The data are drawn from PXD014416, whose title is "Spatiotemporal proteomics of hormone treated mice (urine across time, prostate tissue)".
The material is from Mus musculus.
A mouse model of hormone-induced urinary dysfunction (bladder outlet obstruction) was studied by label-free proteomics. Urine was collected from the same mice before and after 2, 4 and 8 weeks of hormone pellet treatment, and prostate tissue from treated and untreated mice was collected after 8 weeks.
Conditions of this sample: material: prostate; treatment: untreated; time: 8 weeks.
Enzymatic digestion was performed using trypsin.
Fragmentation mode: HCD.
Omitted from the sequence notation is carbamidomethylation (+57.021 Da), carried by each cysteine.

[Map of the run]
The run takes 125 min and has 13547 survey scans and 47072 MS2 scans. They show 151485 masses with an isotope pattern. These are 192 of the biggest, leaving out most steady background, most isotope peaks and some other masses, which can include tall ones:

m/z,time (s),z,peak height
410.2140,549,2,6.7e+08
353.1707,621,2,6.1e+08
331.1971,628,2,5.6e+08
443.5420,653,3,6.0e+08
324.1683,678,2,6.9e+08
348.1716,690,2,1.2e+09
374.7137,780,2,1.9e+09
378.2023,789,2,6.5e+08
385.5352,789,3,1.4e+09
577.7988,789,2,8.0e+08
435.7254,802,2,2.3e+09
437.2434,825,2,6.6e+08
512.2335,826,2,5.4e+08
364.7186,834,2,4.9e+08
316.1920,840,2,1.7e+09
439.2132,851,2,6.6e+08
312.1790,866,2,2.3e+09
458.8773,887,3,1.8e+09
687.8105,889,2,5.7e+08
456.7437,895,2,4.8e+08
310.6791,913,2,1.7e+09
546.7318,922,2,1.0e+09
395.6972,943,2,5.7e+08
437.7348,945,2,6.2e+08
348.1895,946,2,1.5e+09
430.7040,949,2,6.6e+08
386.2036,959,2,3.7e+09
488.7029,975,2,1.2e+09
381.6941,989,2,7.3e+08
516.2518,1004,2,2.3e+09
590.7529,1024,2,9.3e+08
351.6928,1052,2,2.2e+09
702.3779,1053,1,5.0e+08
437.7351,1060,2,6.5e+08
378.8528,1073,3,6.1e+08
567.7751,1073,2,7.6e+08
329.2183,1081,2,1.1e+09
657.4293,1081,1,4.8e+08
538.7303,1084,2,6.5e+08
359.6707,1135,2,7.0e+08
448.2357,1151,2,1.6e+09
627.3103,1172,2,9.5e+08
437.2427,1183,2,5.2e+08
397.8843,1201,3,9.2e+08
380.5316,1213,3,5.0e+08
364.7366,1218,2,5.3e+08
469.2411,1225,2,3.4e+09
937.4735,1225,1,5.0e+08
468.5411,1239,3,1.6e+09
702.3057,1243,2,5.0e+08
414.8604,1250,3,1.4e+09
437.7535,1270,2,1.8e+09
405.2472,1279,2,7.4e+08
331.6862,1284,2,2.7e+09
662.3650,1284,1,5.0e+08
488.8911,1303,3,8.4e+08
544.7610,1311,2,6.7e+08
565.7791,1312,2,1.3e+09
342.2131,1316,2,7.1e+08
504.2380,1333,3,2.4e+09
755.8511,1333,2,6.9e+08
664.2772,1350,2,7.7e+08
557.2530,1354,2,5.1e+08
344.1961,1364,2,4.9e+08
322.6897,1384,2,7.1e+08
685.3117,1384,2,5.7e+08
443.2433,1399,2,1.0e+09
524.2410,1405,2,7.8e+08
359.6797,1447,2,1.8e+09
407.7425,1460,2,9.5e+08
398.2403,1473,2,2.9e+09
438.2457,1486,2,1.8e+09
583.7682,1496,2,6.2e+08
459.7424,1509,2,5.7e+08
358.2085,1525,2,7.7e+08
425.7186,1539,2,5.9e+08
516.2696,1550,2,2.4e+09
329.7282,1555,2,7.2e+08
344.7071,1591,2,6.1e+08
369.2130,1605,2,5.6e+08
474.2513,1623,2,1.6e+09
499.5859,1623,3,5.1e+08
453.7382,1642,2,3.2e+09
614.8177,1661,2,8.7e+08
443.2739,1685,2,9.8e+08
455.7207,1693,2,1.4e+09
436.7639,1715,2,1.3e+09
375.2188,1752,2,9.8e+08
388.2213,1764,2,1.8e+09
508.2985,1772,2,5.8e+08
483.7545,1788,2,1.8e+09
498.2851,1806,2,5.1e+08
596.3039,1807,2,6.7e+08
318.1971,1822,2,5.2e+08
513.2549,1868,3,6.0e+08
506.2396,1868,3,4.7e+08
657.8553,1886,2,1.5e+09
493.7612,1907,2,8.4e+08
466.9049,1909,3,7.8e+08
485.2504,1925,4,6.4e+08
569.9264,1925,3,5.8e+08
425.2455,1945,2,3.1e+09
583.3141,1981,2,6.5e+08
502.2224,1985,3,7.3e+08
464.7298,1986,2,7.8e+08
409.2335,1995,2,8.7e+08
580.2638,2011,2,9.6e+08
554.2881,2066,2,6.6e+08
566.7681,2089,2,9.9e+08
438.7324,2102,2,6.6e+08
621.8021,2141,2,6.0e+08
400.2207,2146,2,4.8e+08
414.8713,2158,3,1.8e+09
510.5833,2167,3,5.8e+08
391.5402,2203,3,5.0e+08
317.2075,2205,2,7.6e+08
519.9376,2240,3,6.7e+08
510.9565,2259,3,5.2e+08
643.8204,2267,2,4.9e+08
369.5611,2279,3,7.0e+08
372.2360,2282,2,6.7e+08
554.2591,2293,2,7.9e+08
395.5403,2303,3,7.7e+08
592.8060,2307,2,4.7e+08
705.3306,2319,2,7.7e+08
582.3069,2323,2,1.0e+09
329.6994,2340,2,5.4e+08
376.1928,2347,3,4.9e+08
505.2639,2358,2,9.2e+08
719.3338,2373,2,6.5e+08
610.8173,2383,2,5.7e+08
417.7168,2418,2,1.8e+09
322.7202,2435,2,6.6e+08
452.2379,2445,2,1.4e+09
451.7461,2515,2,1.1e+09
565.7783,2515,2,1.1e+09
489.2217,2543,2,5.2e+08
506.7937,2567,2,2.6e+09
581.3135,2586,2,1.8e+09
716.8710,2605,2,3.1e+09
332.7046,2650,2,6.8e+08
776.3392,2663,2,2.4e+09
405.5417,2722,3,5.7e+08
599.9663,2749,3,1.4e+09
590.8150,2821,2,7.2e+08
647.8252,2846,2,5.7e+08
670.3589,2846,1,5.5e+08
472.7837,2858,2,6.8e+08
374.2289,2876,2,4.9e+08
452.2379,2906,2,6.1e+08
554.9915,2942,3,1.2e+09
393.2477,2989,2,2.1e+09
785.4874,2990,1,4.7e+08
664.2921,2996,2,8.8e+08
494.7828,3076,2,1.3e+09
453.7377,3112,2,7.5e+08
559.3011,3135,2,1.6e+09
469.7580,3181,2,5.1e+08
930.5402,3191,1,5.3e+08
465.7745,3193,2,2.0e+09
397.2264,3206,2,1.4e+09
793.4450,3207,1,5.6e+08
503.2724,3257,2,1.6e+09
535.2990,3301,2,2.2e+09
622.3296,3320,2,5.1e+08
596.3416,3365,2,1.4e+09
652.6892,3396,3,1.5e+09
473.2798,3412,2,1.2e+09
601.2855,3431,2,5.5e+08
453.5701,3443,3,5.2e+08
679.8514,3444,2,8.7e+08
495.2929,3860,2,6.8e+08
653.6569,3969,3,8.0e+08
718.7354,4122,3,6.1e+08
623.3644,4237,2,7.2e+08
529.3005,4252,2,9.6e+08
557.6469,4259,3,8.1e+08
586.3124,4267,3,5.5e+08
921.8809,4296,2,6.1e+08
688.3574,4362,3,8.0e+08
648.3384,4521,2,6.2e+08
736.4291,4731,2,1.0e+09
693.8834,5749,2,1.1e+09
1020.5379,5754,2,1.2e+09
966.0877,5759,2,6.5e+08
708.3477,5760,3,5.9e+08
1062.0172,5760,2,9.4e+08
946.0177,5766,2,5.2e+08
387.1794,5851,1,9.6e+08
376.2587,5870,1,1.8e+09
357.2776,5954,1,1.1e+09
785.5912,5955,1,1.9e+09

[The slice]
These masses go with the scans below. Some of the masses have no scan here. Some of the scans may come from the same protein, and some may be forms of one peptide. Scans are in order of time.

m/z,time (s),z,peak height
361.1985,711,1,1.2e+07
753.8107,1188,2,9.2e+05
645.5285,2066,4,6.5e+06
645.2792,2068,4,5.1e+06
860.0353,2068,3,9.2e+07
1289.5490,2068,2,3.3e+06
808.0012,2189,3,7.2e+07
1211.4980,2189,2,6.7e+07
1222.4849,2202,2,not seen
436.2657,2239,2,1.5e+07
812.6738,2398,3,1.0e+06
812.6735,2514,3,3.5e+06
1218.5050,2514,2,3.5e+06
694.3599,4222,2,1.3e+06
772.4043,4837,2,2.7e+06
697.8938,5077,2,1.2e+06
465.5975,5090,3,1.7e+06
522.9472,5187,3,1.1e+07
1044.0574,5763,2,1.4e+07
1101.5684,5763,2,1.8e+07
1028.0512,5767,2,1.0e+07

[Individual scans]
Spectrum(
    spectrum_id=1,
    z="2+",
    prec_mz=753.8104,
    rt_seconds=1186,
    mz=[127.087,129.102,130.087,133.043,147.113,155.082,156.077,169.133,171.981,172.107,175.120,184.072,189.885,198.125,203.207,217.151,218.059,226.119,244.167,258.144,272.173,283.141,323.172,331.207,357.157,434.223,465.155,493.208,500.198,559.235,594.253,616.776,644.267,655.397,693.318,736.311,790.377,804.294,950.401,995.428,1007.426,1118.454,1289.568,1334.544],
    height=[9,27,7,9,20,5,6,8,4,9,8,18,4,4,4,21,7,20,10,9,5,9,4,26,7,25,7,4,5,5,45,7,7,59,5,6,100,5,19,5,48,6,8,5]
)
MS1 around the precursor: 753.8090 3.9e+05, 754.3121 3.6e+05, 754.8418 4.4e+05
Explained peaks:
- y_1+, 147.113
- y_4+, 434.223
- y_5+, 594.253
- y_6+, 693.318
- y_7+, 790.377
- y_8+, 950.401
- y_9+, 1007.426
- y_11++, 616.776
- y_12+, 1289.568
- b_2+, 218.059
- b_5+, 500.198
- y_1-H2O+, 129.102
- y_1-NH3+, 130.087
- y_2-H2O+, 258.144
- y_10-NH3+, 1118.454
- y_10-H2O++, 559.235
- internal GP-CO, 127.087
- internal GP, 155.082
- internal PQ-CO, 198.125
- internal PQ, 226.119
- internal GPQ, 283.141
- internal CPV, 357.157
- internal PVCSAE, 644.267
- imm. C(cam), 133.043
Call: GCGPQGCPVCSAEK - 99%
Source protein: Mucin-2 (Fcgbpl1, E9PVG8)

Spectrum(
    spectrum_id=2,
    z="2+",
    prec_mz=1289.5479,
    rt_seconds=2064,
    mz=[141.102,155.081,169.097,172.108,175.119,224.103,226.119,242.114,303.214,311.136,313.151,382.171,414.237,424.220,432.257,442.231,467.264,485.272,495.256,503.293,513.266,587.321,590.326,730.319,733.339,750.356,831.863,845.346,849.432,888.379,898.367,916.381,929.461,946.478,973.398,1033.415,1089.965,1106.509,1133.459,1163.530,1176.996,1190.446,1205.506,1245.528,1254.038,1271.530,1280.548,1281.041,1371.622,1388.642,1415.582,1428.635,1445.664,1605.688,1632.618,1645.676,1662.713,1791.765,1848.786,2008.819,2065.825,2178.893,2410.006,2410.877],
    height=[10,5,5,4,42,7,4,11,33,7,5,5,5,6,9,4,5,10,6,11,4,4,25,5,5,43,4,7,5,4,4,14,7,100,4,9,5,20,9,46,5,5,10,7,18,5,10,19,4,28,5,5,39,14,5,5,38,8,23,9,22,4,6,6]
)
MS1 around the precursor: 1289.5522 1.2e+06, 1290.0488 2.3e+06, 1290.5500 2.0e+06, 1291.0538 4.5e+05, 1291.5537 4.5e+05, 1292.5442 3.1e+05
Explained peaks:
- y_1+, 175.119
- y_2+, 303.214
- y_3+, 432.257
- y_4+, 503.293
- y_5+, 590.326
- y_6+, 750.356
- y_7+, 849.432
- y_8+, 946.478
- y_9+, 1106.509
- y_10+, 1163.530
- y_12+, 1388.642
- y_13+, 1445.664
- y_14+, 1605.688
- y_15+, 1662.713
- y_15++, 831.863
- y_16+, 1791.765
- y_17+, 1848.786
- y_18+, 2008.819
- y_19+, 2065.825
- y_19++, 1033.415
- y_20++, 1089.965
- y_22++, 1176.996
- y_23+, 2410.006
- y_23++, 1205.506
- y_24++, 1254.038
- b_2+, 169.097
- b_3+, 226.119
- b_4+, 313.151
- b_6+, 513.266
- b_8+, 730.319
- b_10+, 916.381
- b_11+, 973.398
- b_13+, 1190.446
- b_15+, 1415.582
- b_17+, 1632.618
- y_8-NH3+, 929.461
- y_12-NH3+, 1371.622
- y_13-NH3+, 1428.635
- y_15-NH3+, 1645.676
- y_24-NH3++, 1245.528
- b_5-H2O+, 382.171
- b_6-H2O+, 495.256
- b_10-H2O+, 898.367
- a_2+, 141.102
- a_6+, 485.272
- parent-H2O++, 1280.548
- parent-NH3++, 1281.041
- internal PG, 155.081
- internal PGS-H2O, 224.103
- internal PGS, 242.114
- internal PGSSL, 442.231
Call: APGSSLGCGEGCGPQGCPVCSAEKR - 99%
Source protein: Mucin-2 (Fcgbpl1, E9PVG8)

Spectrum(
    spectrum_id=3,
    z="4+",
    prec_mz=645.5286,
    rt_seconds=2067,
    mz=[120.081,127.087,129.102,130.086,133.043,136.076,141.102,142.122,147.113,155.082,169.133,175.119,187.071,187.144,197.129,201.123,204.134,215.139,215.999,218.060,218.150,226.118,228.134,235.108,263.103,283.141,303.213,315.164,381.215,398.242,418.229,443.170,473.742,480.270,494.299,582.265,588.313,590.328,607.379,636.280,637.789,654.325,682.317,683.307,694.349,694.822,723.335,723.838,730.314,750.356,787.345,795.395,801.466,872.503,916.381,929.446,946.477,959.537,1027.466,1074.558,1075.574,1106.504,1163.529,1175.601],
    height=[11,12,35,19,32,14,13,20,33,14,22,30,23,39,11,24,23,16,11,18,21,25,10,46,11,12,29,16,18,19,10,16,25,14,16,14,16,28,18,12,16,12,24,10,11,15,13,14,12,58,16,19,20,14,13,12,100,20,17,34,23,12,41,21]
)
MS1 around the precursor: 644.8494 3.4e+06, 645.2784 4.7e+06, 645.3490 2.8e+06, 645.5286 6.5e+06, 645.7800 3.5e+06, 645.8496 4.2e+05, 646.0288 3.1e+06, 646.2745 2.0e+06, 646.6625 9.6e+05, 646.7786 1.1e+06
Explained peaks:
- y_1+, 175.119
- y_2+, 303.213
- y_5+, 590.328
- y_6+, 750.356
- y_8+, 946.477
- y_8++, 473.742
- y_9+, 1106.504
- y_10+, 1163.529
- y_10++, 582.265
- y_12++, 694.822
- y_13++, 723.335
- b_3+, 226.118
- b_8+, 730.314
- b_9+, 787.345
- b_10+, 916.381
- y_8-NH3+, 929.446
- y_11-NH3++, 637.789
- a_2+, 141.102
- internal GPQ, 283.141
- internal CGPQ, 443.170
- imm. C(cam), 133.043
- y_13++ isotope, 723.838
Call: APGSSLGCGEGCGPQGCPVCSAEKR via the M+1 peak - 99%
Source protein: Mucin-2 (Fcgbpl1, E9PVG8)

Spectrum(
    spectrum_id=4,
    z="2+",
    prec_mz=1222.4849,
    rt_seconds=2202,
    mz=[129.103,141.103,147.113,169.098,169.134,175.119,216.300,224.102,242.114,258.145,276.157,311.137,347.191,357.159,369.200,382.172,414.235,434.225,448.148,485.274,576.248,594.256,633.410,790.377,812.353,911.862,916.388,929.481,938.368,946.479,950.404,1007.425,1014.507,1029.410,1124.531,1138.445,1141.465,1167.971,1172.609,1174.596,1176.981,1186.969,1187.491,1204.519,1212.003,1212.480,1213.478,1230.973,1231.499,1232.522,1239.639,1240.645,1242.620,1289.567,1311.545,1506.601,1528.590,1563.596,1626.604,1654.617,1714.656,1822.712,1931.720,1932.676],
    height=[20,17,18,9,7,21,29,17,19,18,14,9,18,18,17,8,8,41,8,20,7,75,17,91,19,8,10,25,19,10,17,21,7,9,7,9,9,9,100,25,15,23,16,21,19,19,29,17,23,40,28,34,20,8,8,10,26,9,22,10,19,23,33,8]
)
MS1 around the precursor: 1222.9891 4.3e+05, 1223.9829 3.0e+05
Compared with scan 2, the neutral mass is about 134.13 Da lighter. The peaks in common include that scan's b_2+. Moved by the same mass, divided by the ion's charge: that scan's y_17+ to 1714.656 (y_16+ here), y_19+ to 1931.720 (y_18+ here), y_23++ to 1138.445 (y_22++ here), y_24++ to 1186.969 (y_23++ here).
Explained peaks:
- y_1+, 147.113
- y_2+, 276.157
- y_3+, 347.191
- y_4+, 434.225
- y_5+, 594.256
- y_7+, 790.377
- y_8+, 950.404
- y_9+, 1007.425
- y_11+, 1232.522
- y_12+, 1289.567
- y_14+, 1506.601
- y_16+, 1714.656
- y_18+, 1931.720
- y_22++, 1138.445
- y_23++, 1186.969
- b_2+, 169.098
- b_10+, 938.368
- b_17+, 1654.617
- y_1-H2O+, 129.103
- y_2-H2O+, 258.145
- y_5-H2O+, 576.248
- b_5-H2O+, 382.172
- a_2+, 141.103
- a_17+, 1626.604
- parent-H2O++, 1213.478
- internal PGS-H2O, 224.102
- internal PGS, 242.114
- internal CPV, 357.159
- internal CSAE, 448.148
Call: APGSSLGCGEGCGPQGCPVCSAEK, carrying a sodium ion in place of a proton (+21.982 Da) at an undetermined site - 90%
Source protein: Mucin-2 (Fcgbpl1, E9PVG8)

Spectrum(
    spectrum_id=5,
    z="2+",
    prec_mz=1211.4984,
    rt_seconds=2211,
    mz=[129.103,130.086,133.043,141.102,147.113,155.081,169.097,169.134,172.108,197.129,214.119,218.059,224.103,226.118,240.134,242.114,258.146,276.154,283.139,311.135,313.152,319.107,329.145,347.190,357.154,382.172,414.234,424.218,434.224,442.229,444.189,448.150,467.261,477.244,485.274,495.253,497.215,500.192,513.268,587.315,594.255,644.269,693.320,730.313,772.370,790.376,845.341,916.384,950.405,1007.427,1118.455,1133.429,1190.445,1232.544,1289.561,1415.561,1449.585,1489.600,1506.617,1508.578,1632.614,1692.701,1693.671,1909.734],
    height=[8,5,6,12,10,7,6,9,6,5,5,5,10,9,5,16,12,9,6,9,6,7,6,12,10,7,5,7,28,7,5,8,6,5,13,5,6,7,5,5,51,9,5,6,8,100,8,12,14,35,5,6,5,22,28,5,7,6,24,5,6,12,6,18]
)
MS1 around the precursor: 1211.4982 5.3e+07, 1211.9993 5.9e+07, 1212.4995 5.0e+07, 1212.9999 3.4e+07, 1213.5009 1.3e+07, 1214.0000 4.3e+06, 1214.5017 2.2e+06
Compared with scan 4, this peptide measures about 21.97 Da lighter. The peaks in common include that scan's y_4+, y_5+, y_7+, y_8+, y_9+, y_11+, y_12+ and y_14+. Moved by the same mass: scan 4's b_10+ to 916.384, b_17+ to 1632.614, y_16+ to 1692.701, y_18+ to 1909.734.
Explained peaks:
- y_1+, 147.113
- y_2+, 276.154
- y_3+, 347.190
- y_4+, 434.224
- y_5+, 594.255
- y_6+, 693.320
- y_7+, 790.376
- y_8+, 950.405
- y_9+, 1007.427
- y_11+, 1232.544
- y_12+, 1289.561
- y_13+, 1449.585
- y_14+, 1506.617
- y_16+, 1692.701
- y_18+, 1909.734
- b_2+, 169.097
- b_3+, 226.118
- b_4+, 313.152
- b_6+, 513.268
- b_8+, 730.313
- b_10+, 916.384
- b_12+, 1133.429
- b_13+, 1190.445
- b_15+, 1415.561
- b_17+, 1632.614
- y_1-H2O+, 129.103
- y_1-NH3+, 130.086
- y_2-H2O+, 258.146
- y_7-H2O+, 772.370
- y_10-NH3+, 1118.455
- y_14-NH3+, 1489.600
- b_5-H2O+, 382.172
- b_6-H2O+, 495.253
- a_2+, 141.102
- a_6+, 485.274
- internal PG, 155.081
- internal PV-CO, 169.134
- internal PV, 197.129
- internal GC, 218.059
- internal PGS-H2O, 224.103
- internal PGS, 242.114
- internal GPQ, 283.139
- internal CSA, 319.107
- internal PGSS, 329.145
- internal PGSSL, 442.229
- internal PVCS, 444.189
- internal CSAE, 448.150
- internal PVCSAE, 644.269
- imm. C(cam), 133.043
Call: APGSSLGCGEGCGPQGCPVCSAEK - 99%
Source protein: Mucin-2 (Fcgbpl1, E9PVG8)

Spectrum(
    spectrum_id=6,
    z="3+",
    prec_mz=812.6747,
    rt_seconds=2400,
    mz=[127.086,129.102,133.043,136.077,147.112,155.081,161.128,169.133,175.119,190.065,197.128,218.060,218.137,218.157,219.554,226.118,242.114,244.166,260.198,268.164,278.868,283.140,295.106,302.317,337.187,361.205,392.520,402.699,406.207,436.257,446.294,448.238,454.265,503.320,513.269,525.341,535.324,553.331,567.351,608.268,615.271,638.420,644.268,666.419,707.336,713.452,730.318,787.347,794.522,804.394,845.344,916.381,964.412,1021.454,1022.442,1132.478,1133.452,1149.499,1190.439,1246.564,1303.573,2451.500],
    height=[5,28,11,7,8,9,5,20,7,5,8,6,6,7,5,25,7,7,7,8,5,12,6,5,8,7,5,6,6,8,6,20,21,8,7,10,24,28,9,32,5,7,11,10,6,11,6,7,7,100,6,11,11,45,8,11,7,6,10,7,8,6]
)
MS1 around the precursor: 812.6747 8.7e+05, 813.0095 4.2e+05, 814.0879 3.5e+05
Relative to scan 5, this peptide measures about 14.02 Da heavier. The peaks in common include scan 5's b_3+, b_6+, b_8+, b_10+, b_12+, b_13+ and y_1+. Shifted by that mass: scan 5's y_3+ to 361.205, y_4+ to 448.238, y_5+ to 608.268, y_6+ to 707.336, y_7+ to 804.394.
Explained peaks:
- y_1+, 147.112
- y_3+, 361.205
- y_4+, 448.238
- y_5+, 608.268
- y_6+, 707.336
- y_7+, 804.394
- y_7++, 402.699
- y_8+, 964.412
- y_9+, 1021.454
- y_10+, 1149.499
- y_11+, 1246.564
- y_12+, 1303.573
- b_3+, 226.118
- b_6+, 513.269
- b_8+, 730.318
- b_9+, 787.347
- b_10+, 916.381
- b_12+, 1133.452
- b_13+, 1190.439
- y_1-H2O+, 129.102
- y_10-NH3+, 1132.478
- y_11-NH3++, 615.271
- y_16-NH3++, 845.344
- internal PG-CO, 127.086
- internal PG, 155.081
- internal PV-CO, 169.133
- internal GC-CO, 190.065
- internal PV, 197.128
- internal GC, 218.060
- internal PGS, 242.114
- internal GPQ, 283.140
- imm. C(cam), 133.043
Call: APGSSLGCGEGCGPQGCPVCSAE(+14.02)K - 85%
Source protein: Mucin-2 (Fcgbpl1, E9PVG8)

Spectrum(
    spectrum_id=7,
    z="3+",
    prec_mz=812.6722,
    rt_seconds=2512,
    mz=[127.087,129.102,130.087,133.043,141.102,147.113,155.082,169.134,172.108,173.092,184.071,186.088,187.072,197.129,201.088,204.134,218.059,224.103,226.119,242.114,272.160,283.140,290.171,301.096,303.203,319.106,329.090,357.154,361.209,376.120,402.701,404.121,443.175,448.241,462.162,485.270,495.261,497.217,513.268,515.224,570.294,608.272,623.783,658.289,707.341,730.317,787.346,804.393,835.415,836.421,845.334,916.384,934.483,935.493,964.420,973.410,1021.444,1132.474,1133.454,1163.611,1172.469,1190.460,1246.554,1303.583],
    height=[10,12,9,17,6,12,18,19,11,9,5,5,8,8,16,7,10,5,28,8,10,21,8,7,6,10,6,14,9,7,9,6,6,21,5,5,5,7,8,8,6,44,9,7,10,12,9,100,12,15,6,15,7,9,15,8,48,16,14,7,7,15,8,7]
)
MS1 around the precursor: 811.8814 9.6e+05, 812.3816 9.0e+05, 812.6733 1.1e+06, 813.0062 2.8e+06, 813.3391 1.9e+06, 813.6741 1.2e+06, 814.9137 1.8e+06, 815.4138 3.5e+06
Same precursor as scan 6, but 2 min later. Recurring here: scan 6's y_5+, y_6+, y_7+, y_7++, y_8+, y_9+, y_11+ and y_12+.
Explained peaks:
- y_1+, 147.113
- y_2+, 290.171
- y_3+, 361.209
- y_4+, 448.241
- y_5+, 608.272
- y_6+, 707.341
- y_7+, 804.393
- y_7++, 402.701
- y_8+, 964.420
- y_9+, 1021.444
- y_11+, 1246.554
- y_11++, 623.783
- y_12+, 1303.583
- b_3+, 226.119
- b_6+, 513.268
- b_7+, 570.294
- b_8+, 730.317
- b_9+, 787.346
- b_10+, 916.384
- b_11+, 973.410
- b_13+, 1190.460
- y_1-H2O+, 129.102
- y_1-NH3+, 130.087
- y_2-H2O+, 272.160
- y_10-NH3+, 1132.474
- y_16-NH3++, 845.334
- b_6-H2O+, 495.261
- a_2+, 141.102
- a_6+, 485.270
- internal PG-CO, 127.087
- internal PG, 155.082
- internal PV-CO, 169.134
- internal QG, 186.088
- internal GE, 187.072
- internal PV, 197.129
- internal GC, 218.059
- internal PGS-H2O, 224.103
- internal PGS, 242.114
- internal GPQ, 283.140
- internal CSA-H2O, 301.096
- internal CSA, 319.106
- internal GCGE, 404.121
- internal CGPQ, 443.175
- internal PVCSAE(+14.02), 658.289
- imm. C(cam), 133.043
Call: APGSSLGCGEGCGPQGCPVCSAE(+14.02)K - 90%
Source protein: Mucin-2 (Fcgbpl1, E9PVG8)

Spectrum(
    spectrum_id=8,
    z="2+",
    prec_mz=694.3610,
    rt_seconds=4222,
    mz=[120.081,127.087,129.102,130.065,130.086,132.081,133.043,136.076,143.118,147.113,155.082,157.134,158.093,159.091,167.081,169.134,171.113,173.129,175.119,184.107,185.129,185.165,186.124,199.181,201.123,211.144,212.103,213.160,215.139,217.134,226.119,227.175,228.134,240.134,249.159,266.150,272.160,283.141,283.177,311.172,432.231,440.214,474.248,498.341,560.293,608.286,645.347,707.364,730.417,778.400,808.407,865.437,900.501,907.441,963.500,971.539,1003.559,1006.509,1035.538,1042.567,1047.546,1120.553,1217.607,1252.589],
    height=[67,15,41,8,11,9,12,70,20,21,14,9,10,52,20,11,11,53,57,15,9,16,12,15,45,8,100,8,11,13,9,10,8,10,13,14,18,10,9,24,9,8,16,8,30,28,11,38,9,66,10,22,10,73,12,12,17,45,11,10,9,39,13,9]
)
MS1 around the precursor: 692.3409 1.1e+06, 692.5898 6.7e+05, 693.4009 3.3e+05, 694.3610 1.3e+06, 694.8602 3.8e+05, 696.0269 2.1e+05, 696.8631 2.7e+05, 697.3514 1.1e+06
Explained peaks:
- y_1+, 175.119
- y_3+, 432.231
- y_5+, 560.293
- y_6+, 707.364
- y_7+, 778.400
- y_8+, 907.441
- y_9+, 1006.509
- y_10+, 1120.553
- y_11+, 1217.607
- b_2+, 171.113
- y_1-NH3+, 158.093
- a_2+, 143.118
- internal APN, 283.141
- internal PNV, 311.172
- internal PNVE, 440.214
- imm. F, 120.081
- imm. W, 159.091
Call: VAPNVEAFGAAWR - 99%
Source protein: Mucin-2 (Fcgbpl1, E9PVG8)

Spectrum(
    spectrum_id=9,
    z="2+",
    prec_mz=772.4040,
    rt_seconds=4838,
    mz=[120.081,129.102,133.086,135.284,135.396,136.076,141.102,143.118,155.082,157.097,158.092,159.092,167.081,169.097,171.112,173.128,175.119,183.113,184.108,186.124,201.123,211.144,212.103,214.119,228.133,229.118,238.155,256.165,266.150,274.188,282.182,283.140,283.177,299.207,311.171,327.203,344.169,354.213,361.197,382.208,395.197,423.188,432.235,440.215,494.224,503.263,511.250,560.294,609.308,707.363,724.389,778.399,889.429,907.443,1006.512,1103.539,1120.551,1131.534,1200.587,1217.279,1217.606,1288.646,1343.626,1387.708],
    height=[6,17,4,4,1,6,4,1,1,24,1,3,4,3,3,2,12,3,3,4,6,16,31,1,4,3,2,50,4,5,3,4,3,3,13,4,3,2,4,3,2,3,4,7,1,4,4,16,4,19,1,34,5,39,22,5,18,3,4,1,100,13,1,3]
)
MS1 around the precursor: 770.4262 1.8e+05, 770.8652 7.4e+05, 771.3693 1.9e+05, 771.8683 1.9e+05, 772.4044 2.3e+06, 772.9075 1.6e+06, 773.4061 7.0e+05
Against scan 8, the neutral mass is about 156.09 Da heavier. Recurring here: that scan's y_3+, y_5+, y_6+, y_7+, y_8+, y_9+, y_10+ and y_11+. Shifted by that mass: scan 8's b_2+ to 327.203 (b_4+ here).
Explained peaks:
- y_1+, 175.119
- y_2+, 361.197
- y_3+, 432.235
- y_5+, 560.294
- y_6+, 707.363
- y_7+, 778.399
- y_8+, 907.443
- y_9+, 1006.512
- y_10+, 1120.551
- y_11+, 1217.606
- y_11++, 609.308
- y_12+, 1288.646
- y_13+, 1387.708
- b_2+, 157.097
- b_3+, 256.165
- b_4+, 327.203
- y_1-NH3+, 158.092
- y_2-NH3+, 344.169
- y_8-H2O+, 889.429
- y_11-NH3+, 1200.587
- b_3-H2O+, 238.155
- a_2+, 129.102
- a_4+, 299.207
- internal AP-CO, 141.102
- internal VA-CO, 143.118
- internal AP, 169.097
- internal VA, 171.112
- internal PN-CO, 184.108
- internal NV-CO, 186.124
- internal VE-CO, 201.123
- internal PN, 212.103
- internal NV, 214.119
- internal VE, 229.118
- internal APN, 283.140
- internal PNV, 311.171
- internal VAPN, 382.208
- internal PNVE, 440.215
- internal PNVEA, 511.250
- imm. F, 120.081
- imm. W, 159.092
Call: GVVAPNVEAFGAAWR - 99%
Source protein: Mucin-2 (Fcgbpl1, E9PVG8)

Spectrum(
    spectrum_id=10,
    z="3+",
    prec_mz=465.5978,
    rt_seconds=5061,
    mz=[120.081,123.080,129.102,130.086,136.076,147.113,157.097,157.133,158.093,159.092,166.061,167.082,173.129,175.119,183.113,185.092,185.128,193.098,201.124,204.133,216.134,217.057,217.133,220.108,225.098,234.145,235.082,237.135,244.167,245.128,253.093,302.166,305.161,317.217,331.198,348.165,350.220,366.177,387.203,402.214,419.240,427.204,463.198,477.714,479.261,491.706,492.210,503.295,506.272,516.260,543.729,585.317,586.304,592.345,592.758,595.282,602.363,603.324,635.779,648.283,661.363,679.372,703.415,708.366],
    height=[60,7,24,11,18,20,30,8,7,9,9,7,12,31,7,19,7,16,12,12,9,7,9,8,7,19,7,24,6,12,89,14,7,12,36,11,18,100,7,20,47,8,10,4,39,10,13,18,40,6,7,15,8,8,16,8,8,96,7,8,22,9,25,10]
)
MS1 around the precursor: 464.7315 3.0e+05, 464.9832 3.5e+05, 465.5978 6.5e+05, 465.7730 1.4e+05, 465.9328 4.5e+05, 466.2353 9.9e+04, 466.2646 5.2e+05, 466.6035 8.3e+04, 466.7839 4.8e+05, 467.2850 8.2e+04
Explained peaks:
- y_1+, 175.119
- y_3+, 419.240
- y_4+, 506.272
- y_5+, 603.324
- y_5++, 302.166
- b_2+, 253.093
- b_3+, 366.177
- b_4+, 479.261
- b_5+, 592.345
- b_6+, 679.372
- y_1-NH3+, 158.093
- y_2-NH3+, 305.161
- y_3-NH3+, 402.214
- y_4-NH3++, 245.128
- y_5-H2O+, 585.317
- y_5-NH3+, 586.304
- b_2-H2O+, 235.082
- b_3-H2O+, 348.165
- b_6-H2O+, 661.363
- a_2+, 225.098
- internal PS-CO, 157.097
- internal PS-H2O, 167.082
- internal IS-CO, 173.129
- internal IS-H2O, 183.113
- internal PS, 185.092
- internal IS, 201.124
- imm. F, 120.081
Call: DHILISIPSPFR - 99%
Source protein: Mucin-2 (Fcgbpl1, E9PVG8)

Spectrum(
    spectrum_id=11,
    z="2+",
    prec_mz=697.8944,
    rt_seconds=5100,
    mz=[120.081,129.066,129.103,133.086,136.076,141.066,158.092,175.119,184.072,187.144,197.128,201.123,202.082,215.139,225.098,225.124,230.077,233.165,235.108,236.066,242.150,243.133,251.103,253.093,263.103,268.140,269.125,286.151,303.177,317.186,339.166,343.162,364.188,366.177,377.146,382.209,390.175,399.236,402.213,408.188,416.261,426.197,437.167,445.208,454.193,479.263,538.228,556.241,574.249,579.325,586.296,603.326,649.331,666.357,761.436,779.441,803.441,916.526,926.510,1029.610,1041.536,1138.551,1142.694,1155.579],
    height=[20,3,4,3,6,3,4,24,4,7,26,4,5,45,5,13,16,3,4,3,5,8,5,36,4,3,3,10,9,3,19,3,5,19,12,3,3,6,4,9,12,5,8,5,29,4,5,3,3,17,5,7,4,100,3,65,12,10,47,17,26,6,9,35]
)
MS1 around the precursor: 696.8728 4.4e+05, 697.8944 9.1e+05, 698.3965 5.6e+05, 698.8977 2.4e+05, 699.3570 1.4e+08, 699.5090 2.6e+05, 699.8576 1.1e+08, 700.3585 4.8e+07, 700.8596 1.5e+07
The same neutral mass as scan 10, in a different charge state. The peaks in common include that scan's b_2+, b_3+, b_4+, y_1+ and y_5+.
Explained peaks:
- y_1+, 175.119
- y_5+, 603.326
- y_7+, 803.441
- y_8+, 916.526
- y_9+, 1029.610
- y_10+, 1142.694
- b_2+, 253.093
- b_3+, 366.177
- b_4+, 479.263
- y_1-NH3+, 158.092
- y_3-NH3+, 402.213
- y_5-NH3+, 586.296
- a_2+, 225.098
- imm. F, 120.081
Call: DHILISIPSPFR - 99%
Source protein: Mucin-2 (Fcgbpl1, E9PVG8)

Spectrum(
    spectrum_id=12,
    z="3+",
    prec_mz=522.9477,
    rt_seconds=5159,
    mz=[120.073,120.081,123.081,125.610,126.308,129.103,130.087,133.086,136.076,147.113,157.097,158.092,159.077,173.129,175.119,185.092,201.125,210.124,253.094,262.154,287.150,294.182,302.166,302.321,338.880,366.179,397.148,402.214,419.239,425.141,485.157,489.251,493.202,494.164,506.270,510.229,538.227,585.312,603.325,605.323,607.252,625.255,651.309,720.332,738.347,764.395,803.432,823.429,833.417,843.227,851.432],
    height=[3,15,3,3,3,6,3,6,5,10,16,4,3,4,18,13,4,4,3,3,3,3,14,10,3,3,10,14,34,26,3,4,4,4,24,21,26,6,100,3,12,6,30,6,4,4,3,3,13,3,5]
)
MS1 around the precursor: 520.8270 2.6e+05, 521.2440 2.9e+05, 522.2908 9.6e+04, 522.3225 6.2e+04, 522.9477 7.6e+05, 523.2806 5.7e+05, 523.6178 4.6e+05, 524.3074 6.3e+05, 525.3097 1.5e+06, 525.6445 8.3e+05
Compared with scan 11, the neutral mass is about 172.05 Da heavier. Shared peaks include scan 11's y_1+, y_5+ and y_7+. Shifted by that mass: scan 11's b_2+ to 425.141 (b_4+ here), b_3+ to 538.227 (b_5+ here), b_4+ to 651.309 (b_6+ here).
Explained peaks:
- y_1+, 175.119
- y_3+, 419.239
- y_3++, 210.124
- y_4+, 506.270
- y_5+, 603.325
- y_5++, 302.166
- y_7+, 803.432
- b_4+, 425.141
- b_5+, 538.227
- b_6+, 651.309
- b_7+, 764.395
- b_8+, 851.432
- y_1-NH3+, 158.092
- y_3-NH3+, 402.214
- y_4-NH3+, 489.251
- y_5-H2O+, 585.312
- b_8-H2O+, 833.417
- a_4+, 397.148
- a_5+, 510.229
- a_8+, 823.429
- internal PS-CO, 157.097
- internal IS-CO, 173.129
- internal PS, 185.092
- internal IS, 201.125
- internal DH, 253.094
- internal DHI, 366.179
- imm. F, 120.081
Call: GDDHILISIPSPFR - 99%
Source protein: Mucin-2 (Fcgbpl1, E9PVG8)

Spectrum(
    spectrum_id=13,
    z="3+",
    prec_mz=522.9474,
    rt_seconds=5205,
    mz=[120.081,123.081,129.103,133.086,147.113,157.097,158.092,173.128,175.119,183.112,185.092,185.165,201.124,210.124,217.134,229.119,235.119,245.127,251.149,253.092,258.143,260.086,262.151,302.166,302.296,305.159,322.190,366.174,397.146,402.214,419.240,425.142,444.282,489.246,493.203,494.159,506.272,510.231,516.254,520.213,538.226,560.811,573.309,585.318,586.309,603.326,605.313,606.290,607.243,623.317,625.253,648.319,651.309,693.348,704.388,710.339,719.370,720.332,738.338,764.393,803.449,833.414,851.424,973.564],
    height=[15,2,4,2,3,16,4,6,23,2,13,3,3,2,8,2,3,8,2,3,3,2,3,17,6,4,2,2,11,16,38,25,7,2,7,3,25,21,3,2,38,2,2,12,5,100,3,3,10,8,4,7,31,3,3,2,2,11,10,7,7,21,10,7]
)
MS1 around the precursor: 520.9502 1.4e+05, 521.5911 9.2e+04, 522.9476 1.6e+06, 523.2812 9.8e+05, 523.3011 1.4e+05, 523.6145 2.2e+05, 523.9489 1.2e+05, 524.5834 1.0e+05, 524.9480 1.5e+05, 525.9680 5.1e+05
Same precursor as scan 12. The peaks in common include scan 12's b_7+, b_8+, y_1+, y_3+, y_3++, y_4+, y_5+ and y_5++.
Explained peaks:
- y_1+, 175.119
- y_2+, 322.190
- y_3+, 419.240
- y_3++, 210.124
- y_4+, 506.272
- y_5+, 603.326
- y_5++, 302.166
- b_4+, 425.142
- b_5+, 538.226
- b_6+, 651.309
- b_7+, 764.393
- b_8+, 851.424
- y_1-NH3+, 158.092
- y_2-NH3+, 305.159
- y_3-NH3+, 402.214
- y_4-NH3+, 489.246
- y_4-NH3++, 245.127
- y_5-H2O+, 585.318
- b_5-H2O+, 520.213
- b_8-H2O+, 833.414
- a_3+, 260.086
- a_4+, 397.146
- a_5+, 510.231
- a_6+, 623.317
- internal PS-CO, 157.097
- internal IS-CO, 173.128
- internal IS-H2O, 183.112
- internal PS, 185.092
- internal IS, 201.124
- internal HI, 251.149
- internal DH, 253.092
- internal DHI, 366.174
- imm. F, 120.081
Call: GDDHILISIPSPFR - 99%
Source protein: Mucin-2 (Fcgbpl1, E9PVG8)

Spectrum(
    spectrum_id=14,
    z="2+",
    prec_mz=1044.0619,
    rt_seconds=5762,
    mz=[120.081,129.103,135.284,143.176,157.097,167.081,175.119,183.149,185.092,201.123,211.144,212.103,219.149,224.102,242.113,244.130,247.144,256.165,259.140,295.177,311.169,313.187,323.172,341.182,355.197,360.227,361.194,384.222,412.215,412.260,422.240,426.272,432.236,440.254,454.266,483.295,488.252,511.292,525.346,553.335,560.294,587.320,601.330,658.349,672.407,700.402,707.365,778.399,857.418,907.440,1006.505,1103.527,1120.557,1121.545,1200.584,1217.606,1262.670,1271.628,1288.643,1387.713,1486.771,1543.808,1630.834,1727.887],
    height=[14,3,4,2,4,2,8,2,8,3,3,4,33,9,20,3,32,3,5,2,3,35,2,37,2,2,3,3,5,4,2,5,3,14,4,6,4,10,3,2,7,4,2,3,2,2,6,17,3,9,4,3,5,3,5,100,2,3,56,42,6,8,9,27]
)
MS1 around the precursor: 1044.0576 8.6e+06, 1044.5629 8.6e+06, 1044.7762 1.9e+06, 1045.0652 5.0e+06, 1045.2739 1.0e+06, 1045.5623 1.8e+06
Against scan 9, the neutral mass is about 543.32 Da heavier. Recurring here: that scan's y_6+, y_7+, y_8+, y_9+, y_10+, y_11+, y_12+ and y_13+. Moved by the same mass: that scan's b_2+ to 700.402 (b_7+ here).
Explained peaks:
- y_1+, 175.119
- y_2+, 361.194
- y_3+, 432.236
- y_5+, 560.294
- y_6+, 707.365
- y_7+, 778.399
- y_8+, 907.440
- y_9+, 1006.505
- y_10+, 1120.557
- y_11+, 1217.606
- y_12+, 1288.643
- y_13+, 1387.713
- y_14+, 1486.771
- y_15+, 1543.808
- y_16+, 1630.834
- y_17+, 1727.887
- b_2+, 247.144
- b_3+, 360.227
- b_6+, 601.330
- b_7+, 700.402
- y_10-NH3+, 1103.527
- y_11-NH3+, 1200.584
- y_12-NH3+, 1271.628
- a_2+, 219.149
- a_7+, 672.407
- internal GV-CO, 129.103
- internal GV, 157.097
- internal PS-H2O, 167.081
- internal LP-CO, 183.149
- internal PS, 185.092
- internal LP, 211.144
- internal PN, 212.103
- internal PSG-H2O, 224.102
- internal PSG, 242.113
- internal SGV, 244.130
- internal GVV, 256.165
- internal PNV, 311.169
- internal PSGV, 341.182
- internal LPSG, 355.197
- imm. F, 120.081
Call: FVLPSGVVAPNVEAFGAAWR - 99%
Source protein: Mucin-2 (Fcgbpl1, E9PVG8)

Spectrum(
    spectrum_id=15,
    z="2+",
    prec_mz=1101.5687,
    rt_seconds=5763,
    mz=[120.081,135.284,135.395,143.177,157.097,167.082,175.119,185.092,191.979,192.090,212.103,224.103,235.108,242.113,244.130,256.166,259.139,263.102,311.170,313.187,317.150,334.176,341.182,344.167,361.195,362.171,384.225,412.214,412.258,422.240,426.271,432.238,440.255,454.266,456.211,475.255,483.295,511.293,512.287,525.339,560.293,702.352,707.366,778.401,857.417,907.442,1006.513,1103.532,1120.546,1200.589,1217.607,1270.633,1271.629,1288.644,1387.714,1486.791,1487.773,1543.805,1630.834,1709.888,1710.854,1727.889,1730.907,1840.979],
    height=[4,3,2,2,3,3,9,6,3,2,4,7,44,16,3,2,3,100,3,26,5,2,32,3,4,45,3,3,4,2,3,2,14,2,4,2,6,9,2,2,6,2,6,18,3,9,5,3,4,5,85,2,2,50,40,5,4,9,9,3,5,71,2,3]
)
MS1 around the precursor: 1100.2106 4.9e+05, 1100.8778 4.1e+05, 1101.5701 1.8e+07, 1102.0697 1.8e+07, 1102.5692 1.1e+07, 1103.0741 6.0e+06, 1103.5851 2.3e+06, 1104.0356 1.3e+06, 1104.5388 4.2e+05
Compared with scan 14, the neutral mass is about 115.01 Da heavier. The two peak together, so the shorter may have broken off the longer in the ion source. Shared peaks include scan 14's y_10+, y_11+, y_12+, y_13+, y_14+, y_15+, y_16+ and y_17+.
Explained peaks:
- y_1+, 175.119
- y_2+, 361.195
- y_3+, 432.238
- y_5+, 560.293
- y_6+, 707.366
- y_7+, 778.401
- y_8+, 907.442
- y_9+, 1006.513
- y_10+, 1120.546
- y_11+, 1217.607
- y_12+, 1288.644
- y_13+, 1387.714
- y_14+, 1486.791
- y_15+, 1543.805
- y_16+, 1630.834
- y_17+, 1727.889
- y_18+, 1840.979
- b_2+, 263.102
- b_3+, 362.171
- b_4+, 475.255
- y_10-NH3+, 1103.532
- y_11-NH3+, 1200.589
- y_12-H2O+, 1270.633
- y_12-NH3+, 1271.629
- y_17-H2O+, 1709.888
- y_17-NH3+, 1710.854
- a_2+, 235.108
- a_3+, 334.176
- internal GV, 157.097
- internal PS-H2O, 167.082
- internal PS, 185.092
- internal PN, 212.103
- internal PSG-H2O, 224.103
- internal PSG, 242.113
- internal SGV, 244.130
- internal GVV, 256.166
- internal PNV, 311.170
- internal PSGV, 341.182
- imm. F, 120.081
Call: DFVLPSGVVAPNVEAFGAAWR - 99%
Source protein: Mucin-2 (Fcgbpl1, E9PVG8)

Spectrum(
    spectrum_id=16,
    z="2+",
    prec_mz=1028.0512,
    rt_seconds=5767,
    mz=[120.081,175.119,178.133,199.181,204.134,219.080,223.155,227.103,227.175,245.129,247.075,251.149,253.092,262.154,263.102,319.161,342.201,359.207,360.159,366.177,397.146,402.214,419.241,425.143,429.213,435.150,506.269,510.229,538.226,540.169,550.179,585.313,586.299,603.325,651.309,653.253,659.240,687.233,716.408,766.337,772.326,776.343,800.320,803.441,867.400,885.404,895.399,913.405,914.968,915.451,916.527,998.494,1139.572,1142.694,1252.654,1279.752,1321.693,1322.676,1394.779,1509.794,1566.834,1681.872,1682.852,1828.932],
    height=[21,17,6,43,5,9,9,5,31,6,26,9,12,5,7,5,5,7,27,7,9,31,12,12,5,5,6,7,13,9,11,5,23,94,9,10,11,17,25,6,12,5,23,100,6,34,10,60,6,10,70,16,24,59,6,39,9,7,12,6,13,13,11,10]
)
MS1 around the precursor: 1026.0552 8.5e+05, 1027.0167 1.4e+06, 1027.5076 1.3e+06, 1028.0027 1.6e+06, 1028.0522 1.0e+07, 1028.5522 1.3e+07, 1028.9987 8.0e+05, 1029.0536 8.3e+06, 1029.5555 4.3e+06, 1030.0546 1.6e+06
Against scan 12, this peptide measures about 488.27 Da heavier. Shared peaks include scan 12's y_1+, y_3+, y_4+, y_5+ and y_7+. Shifted by that mass: that scan's b_4+ to 913.405 (b_8+ here), b_6+ to 1139.572 (b_10+ here), b_7+ to 1252.654 (b_11+ here).
Explained peaks:
- y_1+, 175.119
- y_3+, 419.241
- y_4+, 506.269
- y_5+, 603.325
- y_6+, 716.408
- y_7+, 803.441
- y_8+, 916.527
- y_10+, 1142.694
- y_11+, 1279.752
- y_12+, 1394.779
- y_13+, 1509.794
- y_14+, 1566.834
- y_15+, 1681.872
- y_16+, 1828.932
- y_16++, 914.968
- b_2+, 227.175
- b_7+, 776.343
- b_8+, 913.405
- b_10+, 1139.572
- b_11+, 1252.654
- y_3-NH3+, 402.214
- y_5-H2O+, 585.313
- y_5-NH3+, 586.299
- b_8-H2O+, 895.399
- b_12-H2O+, 1321.693
- a_2+, 199.181
- a_8+, 885.404
- internal HI-CO, 223.155
- internal PF, 245.129
- internal HI, 251.149
- internal DH, 253.092
- internal FD, 263.102
- internal DHI, 366.177
- internal GDDH, 425.143
- internal PSPF, 429.213
- internal FDGD, 435.150
- imm. F, 120.081
Call: LLFDGDDHILISIPSPFR - 99%
Source protein: Mucin-2 (Fcgbpl1, E9PVG8)

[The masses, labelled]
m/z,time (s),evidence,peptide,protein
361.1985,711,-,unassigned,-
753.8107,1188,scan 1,GCGPQGCPVCSAEK,Fcgbpl1
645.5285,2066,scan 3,APGSSLGCGEGCGPQGCPVCSAEKR via the M+1 peak,Fcgbpl1
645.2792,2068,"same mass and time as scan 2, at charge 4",APGSSLGCGEGCGPQGCPVCSAEKR,Fcgbpl1
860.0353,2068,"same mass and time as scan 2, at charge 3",APGSSLGCGEGCGPQGCPVCSAEKR,Fcgbpl1
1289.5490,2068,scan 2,APGSSLGCGEGCGPQGCPVCSAEKR,Fcgbpl1
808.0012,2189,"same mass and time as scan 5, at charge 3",APGSSLGCGEGCGPQGCPVCSAEK,Fcgbpl1
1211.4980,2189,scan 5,APGSSLGCGEGCGPQGCPVCSAEK,Fcgbpl1
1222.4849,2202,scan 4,"APGSSLGCGEGCGPQGCPVCSAEK, carrying a sodium ion in place of a proton (+21.982 Da) at an undetermined site",Fcgbpl1
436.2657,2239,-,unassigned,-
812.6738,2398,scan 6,APGSSLGCGEGCGPQGCPVCSAE(+14.02)K,Fcgbpl1
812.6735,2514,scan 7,APGSSLGCGEGCGPQGCPVCSAE(+14.02)K,Fcgbpl1
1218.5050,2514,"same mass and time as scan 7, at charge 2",APGSSLGCGEGCGPQGCPVCSAE(+14.02)K,Fcgbpl1
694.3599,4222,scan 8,VAPNVEAFGAAWR,Fcgbpl1
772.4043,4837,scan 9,GVVAPNVEAFGAAWR,Fcgbpl1
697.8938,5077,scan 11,DHILISIPSPFR,Fcgbpl1
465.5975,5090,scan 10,DHILISIPSPFR,Fcgbpl1
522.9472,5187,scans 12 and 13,GDDHILISIPSPFR,Fcgbpl1
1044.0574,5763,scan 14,FVLPSGVVAPNVEAFGAAWR,Fcgbpl1
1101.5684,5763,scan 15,DFVLPSGVVAPNVEAFGAAWR,Fcgbpl1
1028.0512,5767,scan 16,LLFDGDDHILISIPSPFR,Fcgbpl1

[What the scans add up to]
- Scans 1, 2, 3, 4, 5, 6, 7, 8, 9, 10, 11, 12, 13, 14, 15 and 16: 10 peptides of Mucin-2 (Fcgbpl1, E9PVG8). These scans cover residues 2138-2155 and 2172-2217 of its 2581 residues.